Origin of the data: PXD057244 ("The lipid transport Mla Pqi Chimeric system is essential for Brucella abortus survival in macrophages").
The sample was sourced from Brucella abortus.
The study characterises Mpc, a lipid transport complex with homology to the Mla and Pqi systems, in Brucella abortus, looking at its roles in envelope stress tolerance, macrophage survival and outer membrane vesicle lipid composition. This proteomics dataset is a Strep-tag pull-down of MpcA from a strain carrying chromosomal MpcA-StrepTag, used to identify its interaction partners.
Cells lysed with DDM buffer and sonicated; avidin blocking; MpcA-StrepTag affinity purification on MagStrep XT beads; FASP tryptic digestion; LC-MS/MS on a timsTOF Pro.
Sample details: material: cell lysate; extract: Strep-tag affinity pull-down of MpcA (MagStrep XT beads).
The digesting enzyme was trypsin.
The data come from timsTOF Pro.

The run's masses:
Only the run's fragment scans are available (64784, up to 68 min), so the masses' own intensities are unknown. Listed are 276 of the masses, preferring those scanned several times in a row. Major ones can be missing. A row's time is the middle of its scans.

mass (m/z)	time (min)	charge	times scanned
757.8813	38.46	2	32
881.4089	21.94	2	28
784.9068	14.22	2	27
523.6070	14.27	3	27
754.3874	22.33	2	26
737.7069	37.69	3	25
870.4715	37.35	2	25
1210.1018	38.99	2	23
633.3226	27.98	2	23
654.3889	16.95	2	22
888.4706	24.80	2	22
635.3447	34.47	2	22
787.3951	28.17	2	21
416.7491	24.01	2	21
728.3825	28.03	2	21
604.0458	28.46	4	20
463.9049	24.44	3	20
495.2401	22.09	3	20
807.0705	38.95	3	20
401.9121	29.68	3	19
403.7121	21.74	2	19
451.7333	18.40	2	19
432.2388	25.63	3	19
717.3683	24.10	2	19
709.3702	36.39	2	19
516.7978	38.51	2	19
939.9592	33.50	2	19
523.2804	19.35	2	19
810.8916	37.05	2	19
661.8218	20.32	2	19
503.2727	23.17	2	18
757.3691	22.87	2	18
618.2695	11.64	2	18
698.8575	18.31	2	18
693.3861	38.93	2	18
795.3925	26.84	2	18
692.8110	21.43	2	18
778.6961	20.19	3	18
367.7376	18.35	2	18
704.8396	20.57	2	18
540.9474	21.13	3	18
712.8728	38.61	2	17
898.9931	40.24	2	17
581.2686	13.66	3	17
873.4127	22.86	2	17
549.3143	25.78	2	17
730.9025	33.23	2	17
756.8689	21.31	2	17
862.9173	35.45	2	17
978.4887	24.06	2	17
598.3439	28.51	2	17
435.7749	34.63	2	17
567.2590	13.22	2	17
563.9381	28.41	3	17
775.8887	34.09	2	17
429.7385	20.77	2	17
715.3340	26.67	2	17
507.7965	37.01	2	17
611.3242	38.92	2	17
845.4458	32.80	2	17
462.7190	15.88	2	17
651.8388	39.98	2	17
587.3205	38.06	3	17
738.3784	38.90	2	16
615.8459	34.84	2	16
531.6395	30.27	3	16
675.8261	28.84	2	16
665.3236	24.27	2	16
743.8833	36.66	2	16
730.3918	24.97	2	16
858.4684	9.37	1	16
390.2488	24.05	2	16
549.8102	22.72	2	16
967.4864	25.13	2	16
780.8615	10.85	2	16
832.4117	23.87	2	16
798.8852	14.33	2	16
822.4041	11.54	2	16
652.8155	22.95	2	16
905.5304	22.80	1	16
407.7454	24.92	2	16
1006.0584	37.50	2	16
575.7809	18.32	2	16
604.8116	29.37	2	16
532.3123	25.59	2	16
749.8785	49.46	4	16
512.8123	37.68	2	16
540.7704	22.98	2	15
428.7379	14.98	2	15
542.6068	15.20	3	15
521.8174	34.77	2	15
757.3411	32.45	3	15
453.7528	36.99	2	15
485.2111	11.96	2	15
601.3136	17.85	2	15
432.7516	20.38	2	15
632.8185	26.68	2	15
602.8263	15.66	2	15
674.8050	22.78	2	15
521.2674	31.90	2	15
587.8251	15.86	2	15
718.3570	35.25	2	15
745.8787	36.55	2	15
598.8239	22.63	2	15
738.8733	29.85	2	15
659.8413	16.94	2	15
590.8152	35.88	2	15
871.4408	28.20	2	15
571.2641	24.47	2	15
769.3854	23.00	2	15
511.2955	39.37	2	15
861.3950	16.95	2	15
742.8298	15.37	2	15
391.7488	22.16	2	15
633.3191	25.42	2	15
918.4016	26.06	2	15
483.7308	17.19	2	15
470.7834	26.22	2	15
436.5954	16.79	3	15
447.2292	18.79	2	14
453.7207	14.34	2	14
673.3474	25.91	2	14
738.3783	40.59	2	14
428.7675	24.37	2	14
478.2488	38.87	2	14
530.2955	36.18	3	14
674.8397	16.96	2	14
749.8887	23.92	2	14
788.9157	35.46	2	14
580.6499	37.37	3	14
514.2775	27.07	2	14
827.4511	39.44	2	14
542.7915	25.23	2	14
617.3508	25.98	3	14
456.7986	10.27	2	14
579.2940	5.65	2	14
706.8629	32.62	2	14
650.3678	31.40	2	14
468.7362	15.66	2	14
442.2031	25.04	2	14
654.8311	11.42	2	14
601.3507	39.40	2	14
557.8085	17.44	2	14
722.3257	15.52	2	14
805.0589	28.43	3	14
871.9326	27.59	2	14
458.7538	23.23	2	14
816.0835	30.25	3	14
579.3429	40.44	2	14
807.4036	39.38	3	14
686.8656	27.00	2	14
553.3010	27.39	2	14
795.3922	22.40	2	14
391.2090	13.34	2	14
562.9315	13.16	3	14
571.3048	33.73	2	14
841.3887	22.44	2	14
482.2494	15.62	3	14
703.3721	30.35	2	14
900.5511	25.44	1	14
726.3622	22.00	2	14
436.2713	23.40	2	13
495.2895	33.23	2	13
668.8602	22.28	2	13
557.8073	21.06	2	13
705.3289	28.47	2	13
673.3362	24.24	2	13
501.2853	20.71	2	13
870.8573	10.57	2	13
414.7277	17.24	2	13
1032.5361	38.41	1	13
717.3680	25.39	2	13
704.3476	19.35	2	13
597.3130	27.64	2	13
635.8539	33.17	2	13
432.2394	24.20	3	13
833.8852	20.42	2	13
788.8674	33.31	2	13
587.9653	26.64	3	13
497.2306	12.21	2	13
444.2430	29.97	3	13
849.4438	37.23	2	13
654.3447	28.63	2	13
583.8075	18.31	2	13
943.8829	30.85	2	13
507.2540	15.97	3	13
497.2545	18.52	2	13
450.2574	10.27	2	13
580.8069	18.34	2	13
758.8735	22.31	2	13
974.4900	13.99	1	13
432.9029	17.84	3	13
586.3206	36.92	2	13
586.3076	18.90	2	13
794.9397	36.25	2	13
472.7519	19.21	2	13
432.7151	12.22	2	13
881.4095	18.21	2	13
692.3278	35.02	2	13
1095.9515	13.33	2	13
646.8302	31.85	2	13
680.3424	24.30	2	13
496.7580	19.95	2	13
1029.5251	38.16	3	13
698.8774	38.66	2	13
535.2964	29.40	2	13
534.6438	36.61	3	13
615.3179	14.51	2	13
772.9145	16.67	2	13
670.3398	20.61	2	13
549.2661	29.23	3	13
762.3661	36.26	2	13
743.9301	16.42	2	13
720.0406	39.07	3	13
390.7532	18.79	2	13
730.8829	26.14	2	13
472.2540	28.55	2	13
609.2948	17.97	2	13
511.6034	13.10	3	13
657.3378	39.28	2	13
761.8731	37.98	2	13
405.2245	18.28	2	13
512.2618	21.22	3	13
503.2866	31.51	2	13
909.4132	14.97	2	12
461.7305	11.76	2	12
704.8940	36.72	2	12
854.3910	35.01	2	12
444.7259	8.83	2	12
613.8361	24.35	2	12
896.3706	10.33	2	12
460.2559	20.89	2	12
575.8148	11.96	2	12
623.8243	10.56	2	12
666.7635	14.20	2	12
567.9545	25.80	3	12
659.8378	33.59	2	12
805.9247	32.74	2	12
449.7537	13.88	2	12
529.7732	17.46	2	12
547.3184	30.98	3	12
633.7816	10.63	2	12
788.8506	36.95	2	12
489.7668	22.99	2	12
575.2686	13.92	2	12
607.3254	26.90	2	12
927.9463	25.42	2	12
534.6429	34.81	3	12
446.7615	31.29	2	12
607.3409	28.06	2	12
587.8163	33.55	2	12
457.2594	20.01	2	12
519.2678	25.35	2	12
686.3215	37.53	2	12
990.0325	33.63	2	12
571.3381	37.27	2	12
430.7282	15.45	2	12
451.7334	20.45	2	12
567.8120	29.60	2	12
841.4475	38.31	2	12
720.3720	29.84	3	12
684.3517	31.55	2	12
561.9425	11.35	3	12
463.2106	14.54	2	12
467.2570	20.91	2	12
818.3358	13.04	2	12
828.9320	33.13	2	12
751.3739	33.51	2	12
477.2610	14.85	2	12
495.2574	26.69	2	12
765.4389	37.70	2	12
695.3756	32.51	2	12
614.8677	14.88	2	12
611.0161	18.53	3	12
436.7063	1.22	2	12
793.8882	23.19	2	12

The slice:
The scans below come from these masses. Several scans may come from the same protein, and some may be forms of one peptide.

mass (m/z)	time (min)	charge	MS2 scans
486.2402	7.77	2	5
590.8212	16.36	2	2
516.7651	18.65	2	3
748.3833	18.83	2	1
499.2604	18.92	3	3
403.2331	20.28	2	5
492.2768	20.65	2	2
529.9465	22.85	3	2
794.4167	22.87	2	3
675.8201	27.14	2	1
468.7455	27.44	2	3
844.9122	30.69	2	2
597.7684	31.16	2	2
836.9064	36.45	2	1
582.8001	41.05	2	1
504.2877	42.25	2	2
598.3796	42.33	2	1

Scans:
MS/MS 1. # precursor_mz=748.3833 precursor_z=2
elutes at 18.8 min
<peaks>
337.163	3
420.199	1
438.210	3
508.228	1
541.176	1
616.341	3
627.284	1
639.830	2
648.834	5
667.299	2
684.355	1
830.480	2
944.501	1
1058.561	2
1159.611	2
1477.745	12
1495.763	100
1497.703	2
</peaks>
What each peak is:
1495.763  prec
648.834  y11^2+
438.210  b5
616.341  y5
337.163  b4
1159.611  y10
1058.561  y9
639.830  y11-H2O^2+
830.480  y7
684.355  y12^2+
420.199  b5-H2O
Proposed sequence: AGAHTNNTIQALER, 99%

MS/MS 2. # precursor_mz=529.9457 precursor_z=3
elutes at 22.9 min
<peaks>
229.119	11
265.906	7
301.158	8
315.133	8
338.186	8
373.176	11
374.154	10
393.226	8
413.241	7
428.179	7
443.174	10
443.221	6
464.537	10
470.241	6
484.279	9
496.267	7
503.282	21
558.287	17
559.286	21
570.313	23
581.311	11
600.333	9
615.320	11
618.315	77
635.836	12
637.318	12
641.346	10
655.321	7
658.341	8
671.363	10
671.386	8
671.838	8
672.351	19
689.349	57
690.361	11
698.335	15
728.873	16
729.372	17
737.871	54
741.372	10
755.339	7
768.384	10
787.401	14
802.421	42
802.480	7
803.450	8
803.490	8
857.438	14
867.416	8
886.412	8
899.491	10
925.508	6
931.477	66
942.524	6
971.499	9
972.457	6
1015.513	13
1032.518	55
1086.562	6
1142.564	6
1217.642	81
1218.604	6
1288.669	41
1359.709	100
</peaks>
What each peak is:
1359.709  y13
1217.642  y11
618.315  y5
931.477  y8
689.349  y6
1032.518  y9
737.871  y14^2+
802.421  y7
1288.669  y12
503.282  y4
729.372  y14-NH3^2+
728.873  y14-H2O^2+
1015.513  y9-NH3
635.836  y12-H2O^2+
229.119  b2
373.176  y3-NH3
671.363  y13-H2O^2+
768.384  b8-H2O
899.491  b9
315.133  int DAAG
671.838  y13-NH3^2+
413.241  int LADI
Proposed sequence: LDAAGKTELADINEK, 99%

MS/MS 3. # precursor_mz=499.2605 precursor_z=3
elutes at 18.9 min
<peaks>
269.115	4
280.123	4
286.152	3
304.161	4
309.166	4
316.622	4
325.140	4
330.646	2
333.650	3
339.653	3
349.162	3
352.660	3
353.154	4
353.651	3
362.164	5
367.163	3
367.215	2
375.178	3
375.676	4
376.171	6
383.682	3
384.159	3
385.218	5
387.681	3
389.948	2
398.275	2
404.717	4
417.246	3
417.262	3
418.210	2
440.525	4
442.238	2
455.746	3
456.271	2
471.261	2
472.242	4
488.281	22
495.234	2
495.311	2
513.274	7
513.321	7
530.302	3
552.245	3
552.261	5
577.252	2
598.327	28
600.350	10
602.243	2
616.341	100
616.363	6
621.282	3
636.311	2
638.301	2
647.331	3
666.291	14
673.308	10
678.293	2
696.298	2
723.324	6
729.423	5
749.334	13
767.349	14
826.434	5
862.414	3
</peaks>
What each peak is:
616.341  y5
598.327  y5-H2O
488.281  y4
767.349  b8
666.291  b7
749.334  b8-H2O
729.423  y6
325.140  b7-NH3^2+
304.161  y2
353.154  int HTN
862.414  b9-H2O
333.650  b7^2+
417.246  y3
286.152  y2-H2O
552.245  b6
471.261  y4-NH3
638.301  a7
Proposed sequence: AGAHTNNTIQALER, 99%

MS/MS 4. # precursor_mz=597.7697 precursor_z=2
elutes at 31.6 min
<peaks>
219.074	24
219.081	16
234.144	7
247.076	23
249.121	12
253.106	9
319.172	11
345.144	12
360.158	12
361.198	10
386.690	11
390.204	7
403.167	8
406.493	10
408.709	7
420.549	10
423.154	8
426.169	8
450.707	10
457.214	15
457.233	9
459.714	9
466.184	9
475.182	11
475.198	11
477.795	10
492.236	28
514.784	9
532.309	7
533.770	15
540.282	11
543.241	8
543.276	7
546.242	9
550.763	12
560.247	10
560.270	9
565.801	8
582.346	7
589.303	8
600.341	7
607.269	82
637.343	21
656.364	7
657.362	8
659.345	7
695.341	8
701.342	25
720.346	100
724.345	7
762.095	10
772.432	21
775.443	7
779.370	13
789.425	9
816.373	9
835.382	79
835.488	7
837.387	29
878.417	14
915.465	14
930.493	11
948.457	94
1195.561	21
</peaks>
What each peak is:
720.346  y6
948.457  y8
607.269  y5
835.382  y7
492.236  y4
247.076  b2
219.081  a2
360.158  b3
475.182  b4
Proposed sequence: DMLDLDSETR, 99%

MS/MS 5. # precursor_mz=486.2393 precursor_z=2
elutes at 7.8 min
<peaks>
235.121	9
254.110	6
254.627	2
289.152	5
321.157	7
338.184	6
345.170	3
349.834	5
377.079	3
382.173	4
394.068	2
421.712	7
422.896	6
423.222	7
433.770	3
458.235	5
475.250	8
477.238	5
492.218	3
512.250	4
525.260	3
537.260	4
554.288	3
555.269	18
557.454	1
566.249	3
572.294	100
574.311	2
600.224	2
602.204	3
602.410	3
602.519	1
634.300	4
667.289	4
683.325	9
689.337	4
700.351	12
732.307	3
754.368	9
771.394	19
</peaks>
What each peak is:
572.294  y4
771.394  y6
555.269  y4-NH3
700.351  y5
754.368  y6-NH3
683.325  y5-NH3
235.121  int PH
475.250  y3
421.712  y7^2+
321.157  y2-NH3
254.110  b3-H2O
338.184  y2
477.238  prec-H2O^2+
634.300  b6
382.173  b4-H2O
554.288  y4-H2O
Proposed sequence: EAAQPHYR, 99%

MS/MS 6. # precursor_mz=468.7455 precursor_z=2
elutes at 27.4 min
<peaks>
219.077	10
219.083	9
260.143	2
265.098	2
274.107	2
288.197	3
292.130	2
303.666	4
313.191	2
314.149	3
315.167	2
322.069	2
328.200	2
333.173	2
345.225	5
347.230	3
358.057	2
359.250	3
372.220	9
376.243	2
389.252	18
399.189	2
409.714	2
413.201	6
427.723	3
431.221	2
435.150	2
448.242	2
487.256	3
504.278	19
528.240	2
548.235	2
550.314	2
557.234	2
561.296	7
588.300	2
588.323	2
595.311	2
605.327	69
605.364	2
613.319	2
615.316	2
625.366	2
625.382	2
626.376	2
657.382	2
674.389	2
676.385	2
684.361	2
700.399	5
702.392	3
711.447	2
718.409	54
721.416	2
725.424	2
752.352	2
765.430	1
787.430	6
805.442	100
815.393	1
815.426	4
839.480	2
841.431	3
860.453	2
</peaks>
What each peak is:
805.442  y7
605.327  y5
718.409  y6
504.278  y4
389.252  y3
219.077  b2
372.220  y3-NH3
787.430  y7-H2O
700.399  y6-H2O
314.149  b3-H2O
487.256  y4-NH3
548.235  b5
588.300  y5-NH3
Proposed sequence: MSLTDTIR, 99%

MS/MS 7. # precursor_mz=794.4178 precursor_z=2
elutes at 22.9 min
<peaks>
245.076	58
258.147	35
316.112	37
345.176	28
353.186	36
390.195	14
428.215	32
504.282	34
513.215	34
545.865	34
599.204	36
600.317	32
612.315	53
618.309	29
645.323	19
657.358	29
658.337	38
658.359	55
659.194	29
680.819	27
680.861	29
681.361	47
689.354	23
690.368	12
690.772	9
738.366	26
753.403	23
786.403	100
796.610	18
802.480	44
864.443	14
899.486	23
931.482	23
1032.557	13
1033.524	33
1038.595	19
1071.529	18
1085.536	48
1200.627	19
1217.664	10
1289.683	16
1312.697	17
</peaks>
The same neutral mass as scan 2, at another charge and at about the same time. The peaks in common include that scan's b9, y5, y6 and y8.
What each peak is:
786.403  b8
1085.536  b11
353.186  b4-H2O
258.147  y2-H2O
428.215  b5
600.317  y11-H2O^2+
618.309  y5
657.358  b7
689.354  y6
899.486  b9
931.482  y8
1200.627  y11-NH3
1312.697  b13
390.195  y3
Proposed sequence: LDAAGKTELADINEK, 99%

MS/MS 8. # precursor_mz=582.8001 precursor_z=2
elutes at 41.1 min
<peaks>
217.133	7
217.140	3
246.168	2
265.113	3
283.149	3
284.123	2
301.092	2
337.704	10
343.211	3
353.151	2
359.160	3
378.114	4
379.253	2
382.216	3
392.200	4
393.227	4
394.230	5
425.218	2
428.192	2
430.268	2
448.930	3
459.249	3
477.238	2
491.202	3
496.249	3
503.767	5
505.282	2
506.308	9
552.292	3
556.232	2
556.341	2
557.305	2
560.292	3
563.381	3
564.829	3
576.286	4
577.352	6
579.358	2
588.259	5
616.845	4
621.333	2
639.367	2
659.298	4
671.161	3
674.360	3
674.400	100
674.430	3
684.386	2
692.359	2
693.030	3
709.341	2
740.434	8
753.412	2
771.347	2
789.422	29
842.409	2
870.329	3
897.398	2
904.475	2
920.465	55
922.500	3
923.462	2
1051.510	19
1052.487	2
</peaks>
What each peak is:
674.400  y6
920.465  y8
789.422  y7
1051.510  y9
337.704  y6^2+
506.308  y4
577.352  y5
588.259  b5
659.298  b6
393.227  y3
378.114  int MMD
491.202  b4
217.140  a2
284.123  int DPA
Proposed sequence: IMMDPALFAR, 99%

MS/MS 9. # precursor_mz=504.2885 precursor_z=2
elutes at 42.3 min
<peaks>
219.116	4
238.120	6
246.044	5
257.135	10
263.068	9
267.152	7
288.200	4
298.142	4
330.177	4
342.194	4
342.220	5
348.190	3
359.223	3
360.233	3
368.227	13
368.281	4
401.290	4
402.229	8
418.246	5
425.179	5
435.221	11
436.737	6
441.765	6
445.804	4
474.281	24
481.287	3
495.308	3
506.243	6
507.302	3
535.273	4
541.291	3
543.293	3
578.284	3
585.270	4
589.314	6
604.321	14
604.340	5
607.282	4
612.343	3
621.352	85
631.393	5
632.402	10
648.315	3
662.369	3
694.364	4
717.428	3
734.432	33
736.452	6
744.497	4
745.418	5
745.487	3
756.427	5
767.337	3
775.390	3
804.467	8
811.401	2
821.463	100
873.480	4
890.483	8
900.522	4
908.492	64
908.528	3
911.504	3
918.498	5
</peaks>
What each peak is:
821.463  y6
621.352  y4
908.492  y7
734.432  y5
474.281  y3
604.321  y4-NH3
435.221  int SSIF
402.229  y6-H2O^2+
890.483  y7-H2O
288.200  y2
348.190  int SIF
Proposed sequence: VSSIFWLR, 99%

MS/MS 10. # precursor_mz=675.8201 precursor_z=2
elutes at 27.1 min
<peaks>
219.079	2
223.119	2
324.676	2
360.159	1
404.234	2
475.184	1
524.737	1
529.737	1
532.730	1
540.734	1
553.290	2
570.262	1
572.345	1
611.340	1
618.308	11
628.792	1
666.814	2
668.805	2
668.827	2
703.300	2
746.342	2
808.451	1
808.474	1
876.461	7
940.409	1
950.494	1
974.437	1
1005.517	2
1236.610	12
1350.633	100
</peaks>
Against scan 4, the neutral mass is about 156.10 Da heavier. Recurring here: scan 4's b3 and b4. Shifted by that mass: scan 4's y6 to 876.461 (y7 here).
What each peak is:
1350.633  prec
618.308  y10^2+
876.461  y7
219.079  a2
666.814  prec-H2O^2+
746.342  y6-NH3
324.676  y5^2+
703.300  b6
475.184  b4
570.262  b5-H2O
360.159  b3
Proposed sequence: DMLDLDSETRR, 90%

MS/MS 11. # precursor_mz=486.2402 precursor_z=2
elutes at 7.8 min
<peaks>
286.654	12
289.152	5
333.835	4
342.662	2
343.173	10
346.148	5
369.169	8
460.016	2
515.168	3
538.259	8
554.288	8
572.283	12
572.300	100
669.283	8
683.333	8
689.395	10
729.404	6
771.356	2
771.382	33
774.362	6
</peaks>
What each peak is:
572.300  y4
771.382  y6
286.654  y4^2+
683.333  y5-NH3
Proposed sequence: EAAQPHYR, 80%; else something else, 20%

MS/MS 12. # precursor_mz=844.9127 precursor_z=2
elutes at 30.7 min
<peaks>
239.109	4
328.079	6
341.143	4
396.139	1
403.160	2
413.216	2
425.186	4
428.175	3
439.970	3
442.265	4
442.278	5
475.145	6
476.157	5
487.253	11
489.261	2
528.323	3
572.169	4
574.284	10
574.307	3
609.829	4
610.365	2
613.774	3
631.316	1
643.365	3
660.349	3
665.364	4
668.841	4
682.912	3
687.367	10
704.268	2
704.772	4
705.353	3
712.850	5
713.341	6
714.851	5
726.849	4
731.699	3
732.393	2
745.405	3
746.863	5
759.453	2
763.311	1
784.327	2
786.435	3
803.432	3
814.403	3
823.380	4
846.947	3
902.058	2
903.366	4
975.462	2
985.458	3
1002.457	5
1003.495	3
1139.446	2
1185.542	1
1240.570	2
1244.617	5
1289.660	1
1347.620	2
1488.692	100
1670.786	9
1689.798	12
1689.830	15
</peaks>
What each peak is:
1488.692  y14
487.253  y5
574.284  y6
687.367  y7
1002.457  b9
1244.617  y12
903.366  b8
786.435  y8
Proposed sequence: VTPM(ox)DDDLVISPADGK, 90%

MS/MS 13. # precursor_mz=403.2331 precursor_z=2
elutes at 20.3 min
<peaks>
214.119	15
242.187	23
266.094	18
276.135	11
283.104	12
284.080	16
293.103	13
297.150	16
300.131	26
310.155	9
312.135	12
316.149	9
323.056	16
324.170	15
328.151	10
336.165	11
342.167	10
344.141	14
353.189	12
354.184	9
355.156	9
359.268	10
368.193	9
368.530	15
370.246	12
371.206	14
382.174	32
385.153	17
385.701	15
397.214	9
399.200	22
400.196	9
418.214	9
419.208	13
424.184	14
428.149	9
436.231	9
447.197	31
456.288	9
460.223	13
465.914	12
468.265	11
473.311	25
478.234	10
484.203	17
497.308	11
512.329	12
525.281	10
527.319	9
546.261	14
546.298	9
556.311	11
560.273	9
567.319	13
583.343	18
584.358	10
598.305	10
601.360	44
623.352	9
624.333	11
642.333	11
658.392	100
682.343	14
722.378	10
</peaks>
What each peak is:
658.392  y6
601.360  y5
447.197  b4
300.131  int GQN
473.311  y4
242.187  y2-H2O
399.200  int GQNV
546.261  b5
642.333  b6-NH3
359.268  y3
456.288  y4-NH3
Proposed sequence: FGQNVLK, 99%

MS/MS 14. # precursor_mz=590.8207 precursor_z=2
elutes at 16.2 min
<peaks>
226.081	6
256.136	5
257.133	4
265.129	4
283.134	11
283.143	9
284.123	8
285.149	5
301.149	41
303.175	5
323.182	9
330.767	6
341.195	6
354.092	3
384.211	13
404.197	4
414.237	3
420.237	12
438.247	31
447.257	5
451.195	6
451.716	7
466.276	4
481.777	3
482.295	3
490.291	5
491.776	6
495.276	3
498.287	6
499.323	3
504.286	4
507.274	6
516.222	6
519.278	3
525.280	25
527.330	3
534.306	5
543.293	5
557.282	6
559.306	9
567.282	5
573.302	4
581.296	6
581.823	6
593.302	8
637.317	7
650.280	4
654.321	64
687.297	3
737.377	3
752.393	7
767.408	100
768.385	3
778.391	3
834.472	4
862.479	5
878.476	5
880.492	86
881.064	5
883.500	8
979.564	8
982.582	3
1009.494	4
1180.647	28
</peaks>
What each peak is:
767.408  y7
880.492  y8
654.321  y6
301.149  b3
438.247  y4
525.280  y5
384.211  y7^2+
420.237  y4-H2O
283.143  b3-H2O
323.182  y3-H2O
979.564  y9
284.123  b3-NH3
341.195  y3
451.195  int ESPH
581.823  prec-H2O^2+
507.274  y5-H2O
490.291  y9^2+
862.479  y8-H2O
481.777  y9-NH3^2+
414.237  b4
Proposed sequence: NSVLIESPHGK, 99%

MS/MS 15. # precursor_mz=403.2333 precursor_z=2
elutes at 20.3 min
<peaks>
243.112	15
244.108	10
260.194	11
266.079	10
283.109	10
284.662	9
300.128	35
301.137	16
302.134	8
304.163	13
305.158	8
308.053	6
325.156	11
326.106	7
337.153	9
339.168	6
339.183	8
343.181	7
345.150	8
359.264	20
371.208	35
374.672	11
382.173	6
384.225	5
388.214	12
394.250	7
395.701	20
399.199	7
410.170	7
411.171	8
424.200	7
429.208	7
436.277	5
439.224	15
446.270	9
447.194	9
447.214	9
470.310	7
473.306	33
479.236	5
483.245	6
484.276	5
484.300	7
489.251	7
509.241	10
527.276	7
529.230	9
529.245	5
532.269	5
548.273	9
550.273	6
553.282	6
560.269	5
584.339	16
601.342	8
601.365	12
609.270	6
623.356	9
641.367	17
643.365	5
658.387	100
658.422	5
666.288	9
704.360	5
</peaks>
Same precursor as scan 13 and at about the same time. Recurring here: that scan's b4, y3, y4, y5 and y6.
What each peak is:
658.387  y6
300.128  int GQN
473.306  y4
359.264  y3
641.367  y6-NH3
584.339  y5-NH3
601.365  y5
260.194  y2
447.194  b4
305.158  a3
399.199  int GQNV
529.245  b5-NH3
Proposed sequence: FGQNVLK, 99%

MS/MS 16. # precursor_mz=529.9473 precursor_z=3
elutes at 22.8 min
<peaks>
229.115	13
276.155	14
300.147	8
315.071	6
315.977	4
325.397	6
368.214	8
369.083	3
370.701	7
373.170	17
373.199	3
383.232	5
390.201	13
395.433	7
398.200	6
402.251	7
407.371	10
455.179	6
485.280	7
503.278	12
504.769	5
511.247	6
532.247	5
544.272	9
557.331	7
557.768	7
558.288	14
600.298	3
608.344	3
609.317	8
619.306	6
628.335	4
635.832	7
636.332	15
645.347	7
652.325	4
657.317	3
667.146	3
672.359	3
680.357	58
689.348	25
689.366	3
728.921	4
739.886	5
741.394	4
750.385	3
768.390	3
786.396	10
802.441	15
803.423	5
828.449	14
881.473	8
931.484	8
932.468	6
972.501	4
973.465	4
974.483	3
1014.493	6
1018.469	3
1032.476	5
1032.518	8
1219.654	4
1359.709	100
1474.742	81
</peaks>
Same neutral mass as scan 7, in a different charge state and at about the same time. The peaks in common include scan 7's b8, y3, y6 and y8.
What each peak is:
1359.709  y13
1474.742  y14
680.357  y13^2+
689.348  y6
373.170  y3-NH3
636.332  y12-NH3^2+
802.441  y7
276.155  y2
390.201  y3
229.115  b2
503.278  y4
786.396  b8
881.473  b9-H2O
609.317  y11^2+
931.484  y8
1032.518  y9
635.832  y12-H2O^2+
485.280  y4-H2O
1014.493  y9-H2O
768.390  b8-H2O
600.298  y5-H2O
Proposed sequence: LDAAGKTELADINEK, 99%

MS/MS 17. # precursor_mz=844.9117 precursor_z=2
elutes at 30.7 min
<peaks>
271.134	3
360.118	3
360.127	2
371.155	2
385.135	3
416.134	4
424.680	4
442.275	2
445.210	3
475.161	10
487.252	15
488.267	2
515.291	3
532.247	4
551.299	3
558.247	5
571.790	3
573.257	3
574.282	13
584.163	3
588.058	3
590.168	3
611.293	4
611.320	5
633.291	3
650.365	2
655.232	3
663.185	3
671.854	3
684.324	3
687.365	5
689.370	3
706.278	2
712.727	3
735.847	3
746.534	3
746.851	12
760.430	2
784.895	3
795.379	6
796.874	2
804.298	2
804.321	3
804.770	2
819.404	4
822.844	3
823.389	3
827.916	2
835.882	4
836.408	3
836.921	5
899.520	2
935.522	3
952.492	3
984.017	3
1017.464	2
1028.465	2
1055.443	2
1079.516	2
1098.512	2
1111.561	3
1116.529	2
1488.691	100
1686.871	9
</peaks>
The same precursor as scan 12 and at about the same time. Recurring here: that scan's y5, y6, y7 and y14.
What each peak is:
1488.691  y14
487.252  y5
574.282  y6
795.379  y15^2+
687.365  y7
1111.561  y11-H2O
735.847  y14-H2O^2+
445.210  b4
371.155  int SPAD
899.520  y9
Proposed sequence: VTPM(ox)DDDLVISPADGK, 90%

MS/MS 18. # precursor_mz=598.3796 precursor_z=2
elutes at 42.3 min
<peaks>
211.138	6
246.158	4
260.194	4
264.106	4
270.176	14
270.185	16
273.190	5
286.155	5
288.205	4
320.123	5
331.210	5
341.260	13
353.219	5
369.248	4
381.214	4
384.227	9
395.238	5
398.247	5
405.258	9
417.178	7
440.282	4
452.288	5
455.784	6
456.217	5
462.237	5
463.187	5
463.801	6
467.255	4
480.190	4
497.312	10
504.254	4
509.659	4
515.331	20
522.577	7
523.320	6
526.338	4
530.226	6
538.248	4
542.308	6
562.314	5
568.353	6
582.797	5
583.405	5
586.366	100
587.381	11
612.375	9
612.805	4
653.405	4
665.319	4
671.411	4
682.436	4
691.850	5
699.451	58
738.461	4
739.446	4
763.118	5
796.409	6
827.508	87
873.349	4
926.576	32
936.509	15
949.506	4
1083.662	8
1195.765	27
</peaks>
What each peak is:
586.366  y6
827.508  y8
699.451  y7
926.576  y9
515.331  y5
270.185  b3
497.312  b5
384.227  int GVVQ
463.801  y9^2+
738.461  b8
246.158  y2
369.248  b4
682.436  y7-NH3
Proposed sequence: IGVVQIAGLVAR, 99%

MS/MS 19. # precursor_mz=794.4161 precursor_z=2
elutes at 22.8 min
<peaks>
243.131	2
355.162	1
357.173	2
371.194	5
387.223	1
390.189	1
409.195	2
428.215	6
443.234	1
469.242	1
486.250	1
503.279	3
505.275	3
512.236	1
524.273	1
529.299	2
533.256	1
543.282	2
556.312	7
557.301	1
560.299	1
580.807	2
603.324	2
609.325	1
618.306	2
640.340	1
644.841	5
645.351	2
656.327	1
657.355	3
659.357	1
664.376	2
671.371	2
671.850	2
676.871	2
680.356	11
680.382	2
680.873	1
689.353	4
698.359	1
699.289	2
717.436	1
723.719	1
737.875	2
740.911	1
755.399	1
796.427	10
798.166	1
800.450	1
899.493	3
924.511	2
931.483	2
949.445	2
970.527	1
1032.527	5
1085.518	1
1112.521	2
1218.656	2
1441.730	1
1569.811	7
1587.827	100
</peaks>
Same neutral mass as scan 2, in a different charge state and at about the same time. Shared peaks include scan 2's b9, y4, y5, y6, y8, y9 and y14^2+.
What each peak is:
1587.827  prec
680.356  y13^2+
556.312  b6
428.215  b5
371.194  b4
644.841  y12^2+
1032.527  y9
689.353  y6
657.355  b7
503.279  y4
899.493  b9
737.875  y14^2+
618.306  y5
671.850  y13-NH3^2+
543.282  b11^2+
580.807  y10^2+
931.483  y8
970.527  b10
609.325  y11^2+
640.340  b7-NH3
486.250  y4-NH3
1441.730  b14
Proposed sequence: LDAAGKTELADINEK, 99%

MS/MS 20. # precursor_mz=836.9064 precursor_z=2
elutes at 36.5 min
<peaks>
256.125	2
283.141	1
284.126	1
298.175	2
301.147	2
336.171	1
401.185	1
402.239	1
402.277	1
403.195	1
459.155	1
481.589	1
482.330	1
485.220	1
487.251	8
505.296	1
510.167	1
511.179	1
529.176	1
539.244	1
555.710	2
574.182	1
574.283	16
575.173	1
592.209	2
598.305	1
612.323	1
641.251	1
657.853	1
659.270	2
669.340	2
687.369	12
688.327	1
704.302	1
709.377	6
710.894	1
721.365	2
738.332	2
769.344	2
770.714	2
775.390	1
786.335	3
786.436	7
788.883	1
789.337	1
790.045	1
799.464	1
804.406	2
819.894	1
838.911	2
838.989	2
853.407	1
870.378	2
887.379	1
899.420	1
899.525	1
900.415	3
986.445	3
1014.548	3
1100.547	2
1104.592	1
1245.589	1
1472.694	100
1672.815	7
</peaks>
Against scan 17, this peptide measures about 16.01 Da lighter. The peaks in common include that scan's y5, y6, y7 and y9. Moved by the same mass: scan 17's y14 to 1472.694.
What each peak is:
1472.694  y14
574.283  y6
687.369  y7
487.251  y5
1672.815  prec
786.436  y8
986.445  b9
1014.548  y10
298.175  b3
659.270  b6
301.147  y3-H2O
284.126  int PAD
899.525  y9
459.155  int PMDD
574.182  int PMDDD
887.379  b8
688.327  y13^2+
Proposed sequence: VTPMDDDLVISPADGK, 99%

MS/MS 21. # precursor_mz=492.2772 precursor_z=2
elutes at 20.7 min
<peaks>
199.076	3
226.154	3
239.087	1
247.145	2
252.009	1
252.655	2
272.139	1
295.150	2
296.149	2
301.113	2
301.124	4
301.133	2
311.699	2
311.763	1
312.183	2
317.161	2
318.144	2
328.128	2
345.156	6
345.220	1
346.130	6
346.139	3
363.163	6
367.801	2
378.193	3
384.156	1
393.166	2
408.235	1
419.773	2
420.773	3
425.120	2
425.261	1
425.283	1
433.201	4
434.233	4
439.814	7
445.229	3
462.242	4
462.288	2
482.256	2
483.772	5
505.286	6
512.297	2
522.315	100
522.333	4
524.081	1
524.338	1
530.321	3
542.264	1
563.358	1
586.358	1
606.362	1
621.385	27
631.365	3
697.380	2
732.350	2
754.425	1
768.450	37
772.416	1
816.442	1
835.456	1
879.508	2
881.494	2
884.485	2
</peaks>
What each peak is:
522.315  y4
768.450  y6
621.385  y5
363.163  b3
505.286  y4-NH3
345.156  b3-H2O
462.242  b4
346.139  b3-NH3
247.145  int FV
312.183  y2
295.150  y2-NH3
408.235  y3-NH3
542.264  b5-NH3
425.261  y3
Proposed sequence: NTFVPIHR, 99%

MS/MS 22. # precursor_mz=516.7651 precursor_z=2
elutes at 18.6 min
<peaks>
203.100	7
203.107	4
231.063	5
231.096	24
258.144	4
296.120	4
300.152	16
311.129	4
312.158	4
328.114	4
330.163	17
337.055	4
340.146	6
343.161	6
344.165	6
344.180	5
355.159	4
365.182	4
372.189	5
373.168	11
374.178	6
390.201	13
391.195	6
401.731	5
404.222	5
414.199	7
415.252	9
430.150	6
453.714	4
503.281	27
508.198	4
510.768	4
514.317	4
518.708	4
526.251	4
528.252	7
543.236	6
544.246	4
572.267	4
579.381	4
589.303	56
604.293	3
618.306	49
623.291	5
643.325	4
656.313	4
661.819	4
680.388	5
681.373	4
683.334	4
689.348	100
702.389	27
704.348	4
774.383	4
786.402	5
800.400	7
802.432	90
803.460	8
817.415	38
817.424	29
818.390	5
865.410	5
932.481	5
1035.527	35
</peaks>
Compared with scan 2, the neutral mass is about 555.30 Da lighter. Recurring here: that scan's y4, y5, y6 and y7.
What each peak is:
689.348  y6
802.432  y7
618.306  y5
503.281  y4
231.096  b2
300.152  int LAD
390.201  y3
373.168  y3-NH3
414.199  int ADIN
203.100  a2
343.161  int DIN
344.180  b3
372.189  y3-H2O
258.144  y2-H2O
643.325  b6
Proposed sequence: TELADINEK, 99%
Likely interfering peptide: TLDIANQTR [z=2] - b3 330.163, y3 404.222, y5 589.303, y6 702.389, y7 817.415

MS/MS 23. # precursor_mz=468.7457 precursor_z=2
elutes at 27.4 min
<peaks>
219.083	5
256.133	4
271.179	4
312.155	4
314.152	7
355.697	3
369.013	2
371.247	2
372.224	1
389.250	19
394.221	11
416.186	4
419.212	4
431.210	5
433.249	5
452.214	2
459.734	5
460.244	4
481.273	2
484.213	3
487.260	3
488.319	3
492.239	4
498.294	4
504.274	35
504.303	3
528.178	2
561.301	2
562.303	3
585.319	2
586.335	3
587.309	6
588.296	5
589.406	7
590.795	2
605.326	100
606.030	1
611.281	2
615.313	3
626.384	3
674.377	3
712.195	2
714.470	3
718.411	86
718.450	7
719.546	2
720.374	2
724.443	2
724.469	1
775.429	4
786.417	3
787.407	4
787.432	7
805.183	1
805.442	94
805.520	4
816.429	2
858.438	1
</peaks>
The same precursor as scan 6 and at about the same time. Recurring here: scan 6's b2, y3, y4, y5, y6 and y7.
What each peak is:
605.326  y5
805.442  y7
718.411  y6
504.274  y4
389.250  y3
394.221  y7-H2O^2+
787.432  y7-H2O
314.152  b3-H2O
587.309  y5-H2O
219.083  b2
459.734  prec-H2O^2+
588.296  y5-NH3
271.179  y2-NH3
487.260  y4-NH3
371.247  y3-H2O
372.224  y3-NH3
Proposed sequence: MSLTDTIR, 99%

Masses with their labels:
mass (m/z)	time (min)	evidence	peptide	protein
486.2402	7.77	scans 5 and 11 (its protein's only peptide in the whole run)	EAAQPHYR	AP endonuclease family 1 domain protein (Q57EB8) (rests on one peptide)
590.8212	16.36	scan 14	NSVLIESPHGK	psd
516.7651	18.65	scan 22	TELADINEK	dcp
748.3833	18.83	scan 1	AGAHTNNTIQALER	dcp
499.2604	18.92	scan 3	AGAHTNNTIQALER	dcp
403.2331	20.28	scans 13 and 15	FGQNVLK	dcp
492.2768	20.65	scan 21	NTFVPIHR	psd
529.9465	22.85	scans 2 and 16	LDAAGKTELADINEK	dcp
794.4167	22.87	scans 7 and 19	LDAAGKTELADINEK	dcp
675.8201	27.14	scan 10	DMLDLDSETRR	dcp
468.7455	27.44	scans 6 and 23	MSLTDTIR	psd
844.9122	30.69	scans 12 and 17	VTPM(ox)DDDLVISPADGK	psd
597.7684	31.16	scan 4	DMLDLDSETR	dcp
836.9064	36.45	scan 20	VTPMDDDLVISPADGK	psd
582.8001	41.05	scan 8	IMMDPALFAR	dcp
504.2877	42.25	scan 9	VSSIFWLR	dcp
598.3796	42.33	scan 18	IGVVQIAGLVAR	psd

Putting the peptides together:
- Scans 1, 2, 3, 4, 7, 8, 9, 10, 13, 15, 16, 19 and 22: 8 peptides of Dcp, peptidyl-dipeptidase Dcp (dcp, Q578Z9). These scans cover residues 75-96, 109-118, 127-137, 153-167 and 175-181 of its 682 residues.
- Scans 6, 12, 14, 17, 18, 20, 21 and 23: 5 peptides of Phosphatidylserine decarboxylase proenzyme (psd, Q57ES4). These scans cover residues 1-16, 60-75 and 143-165 of its 232 residues.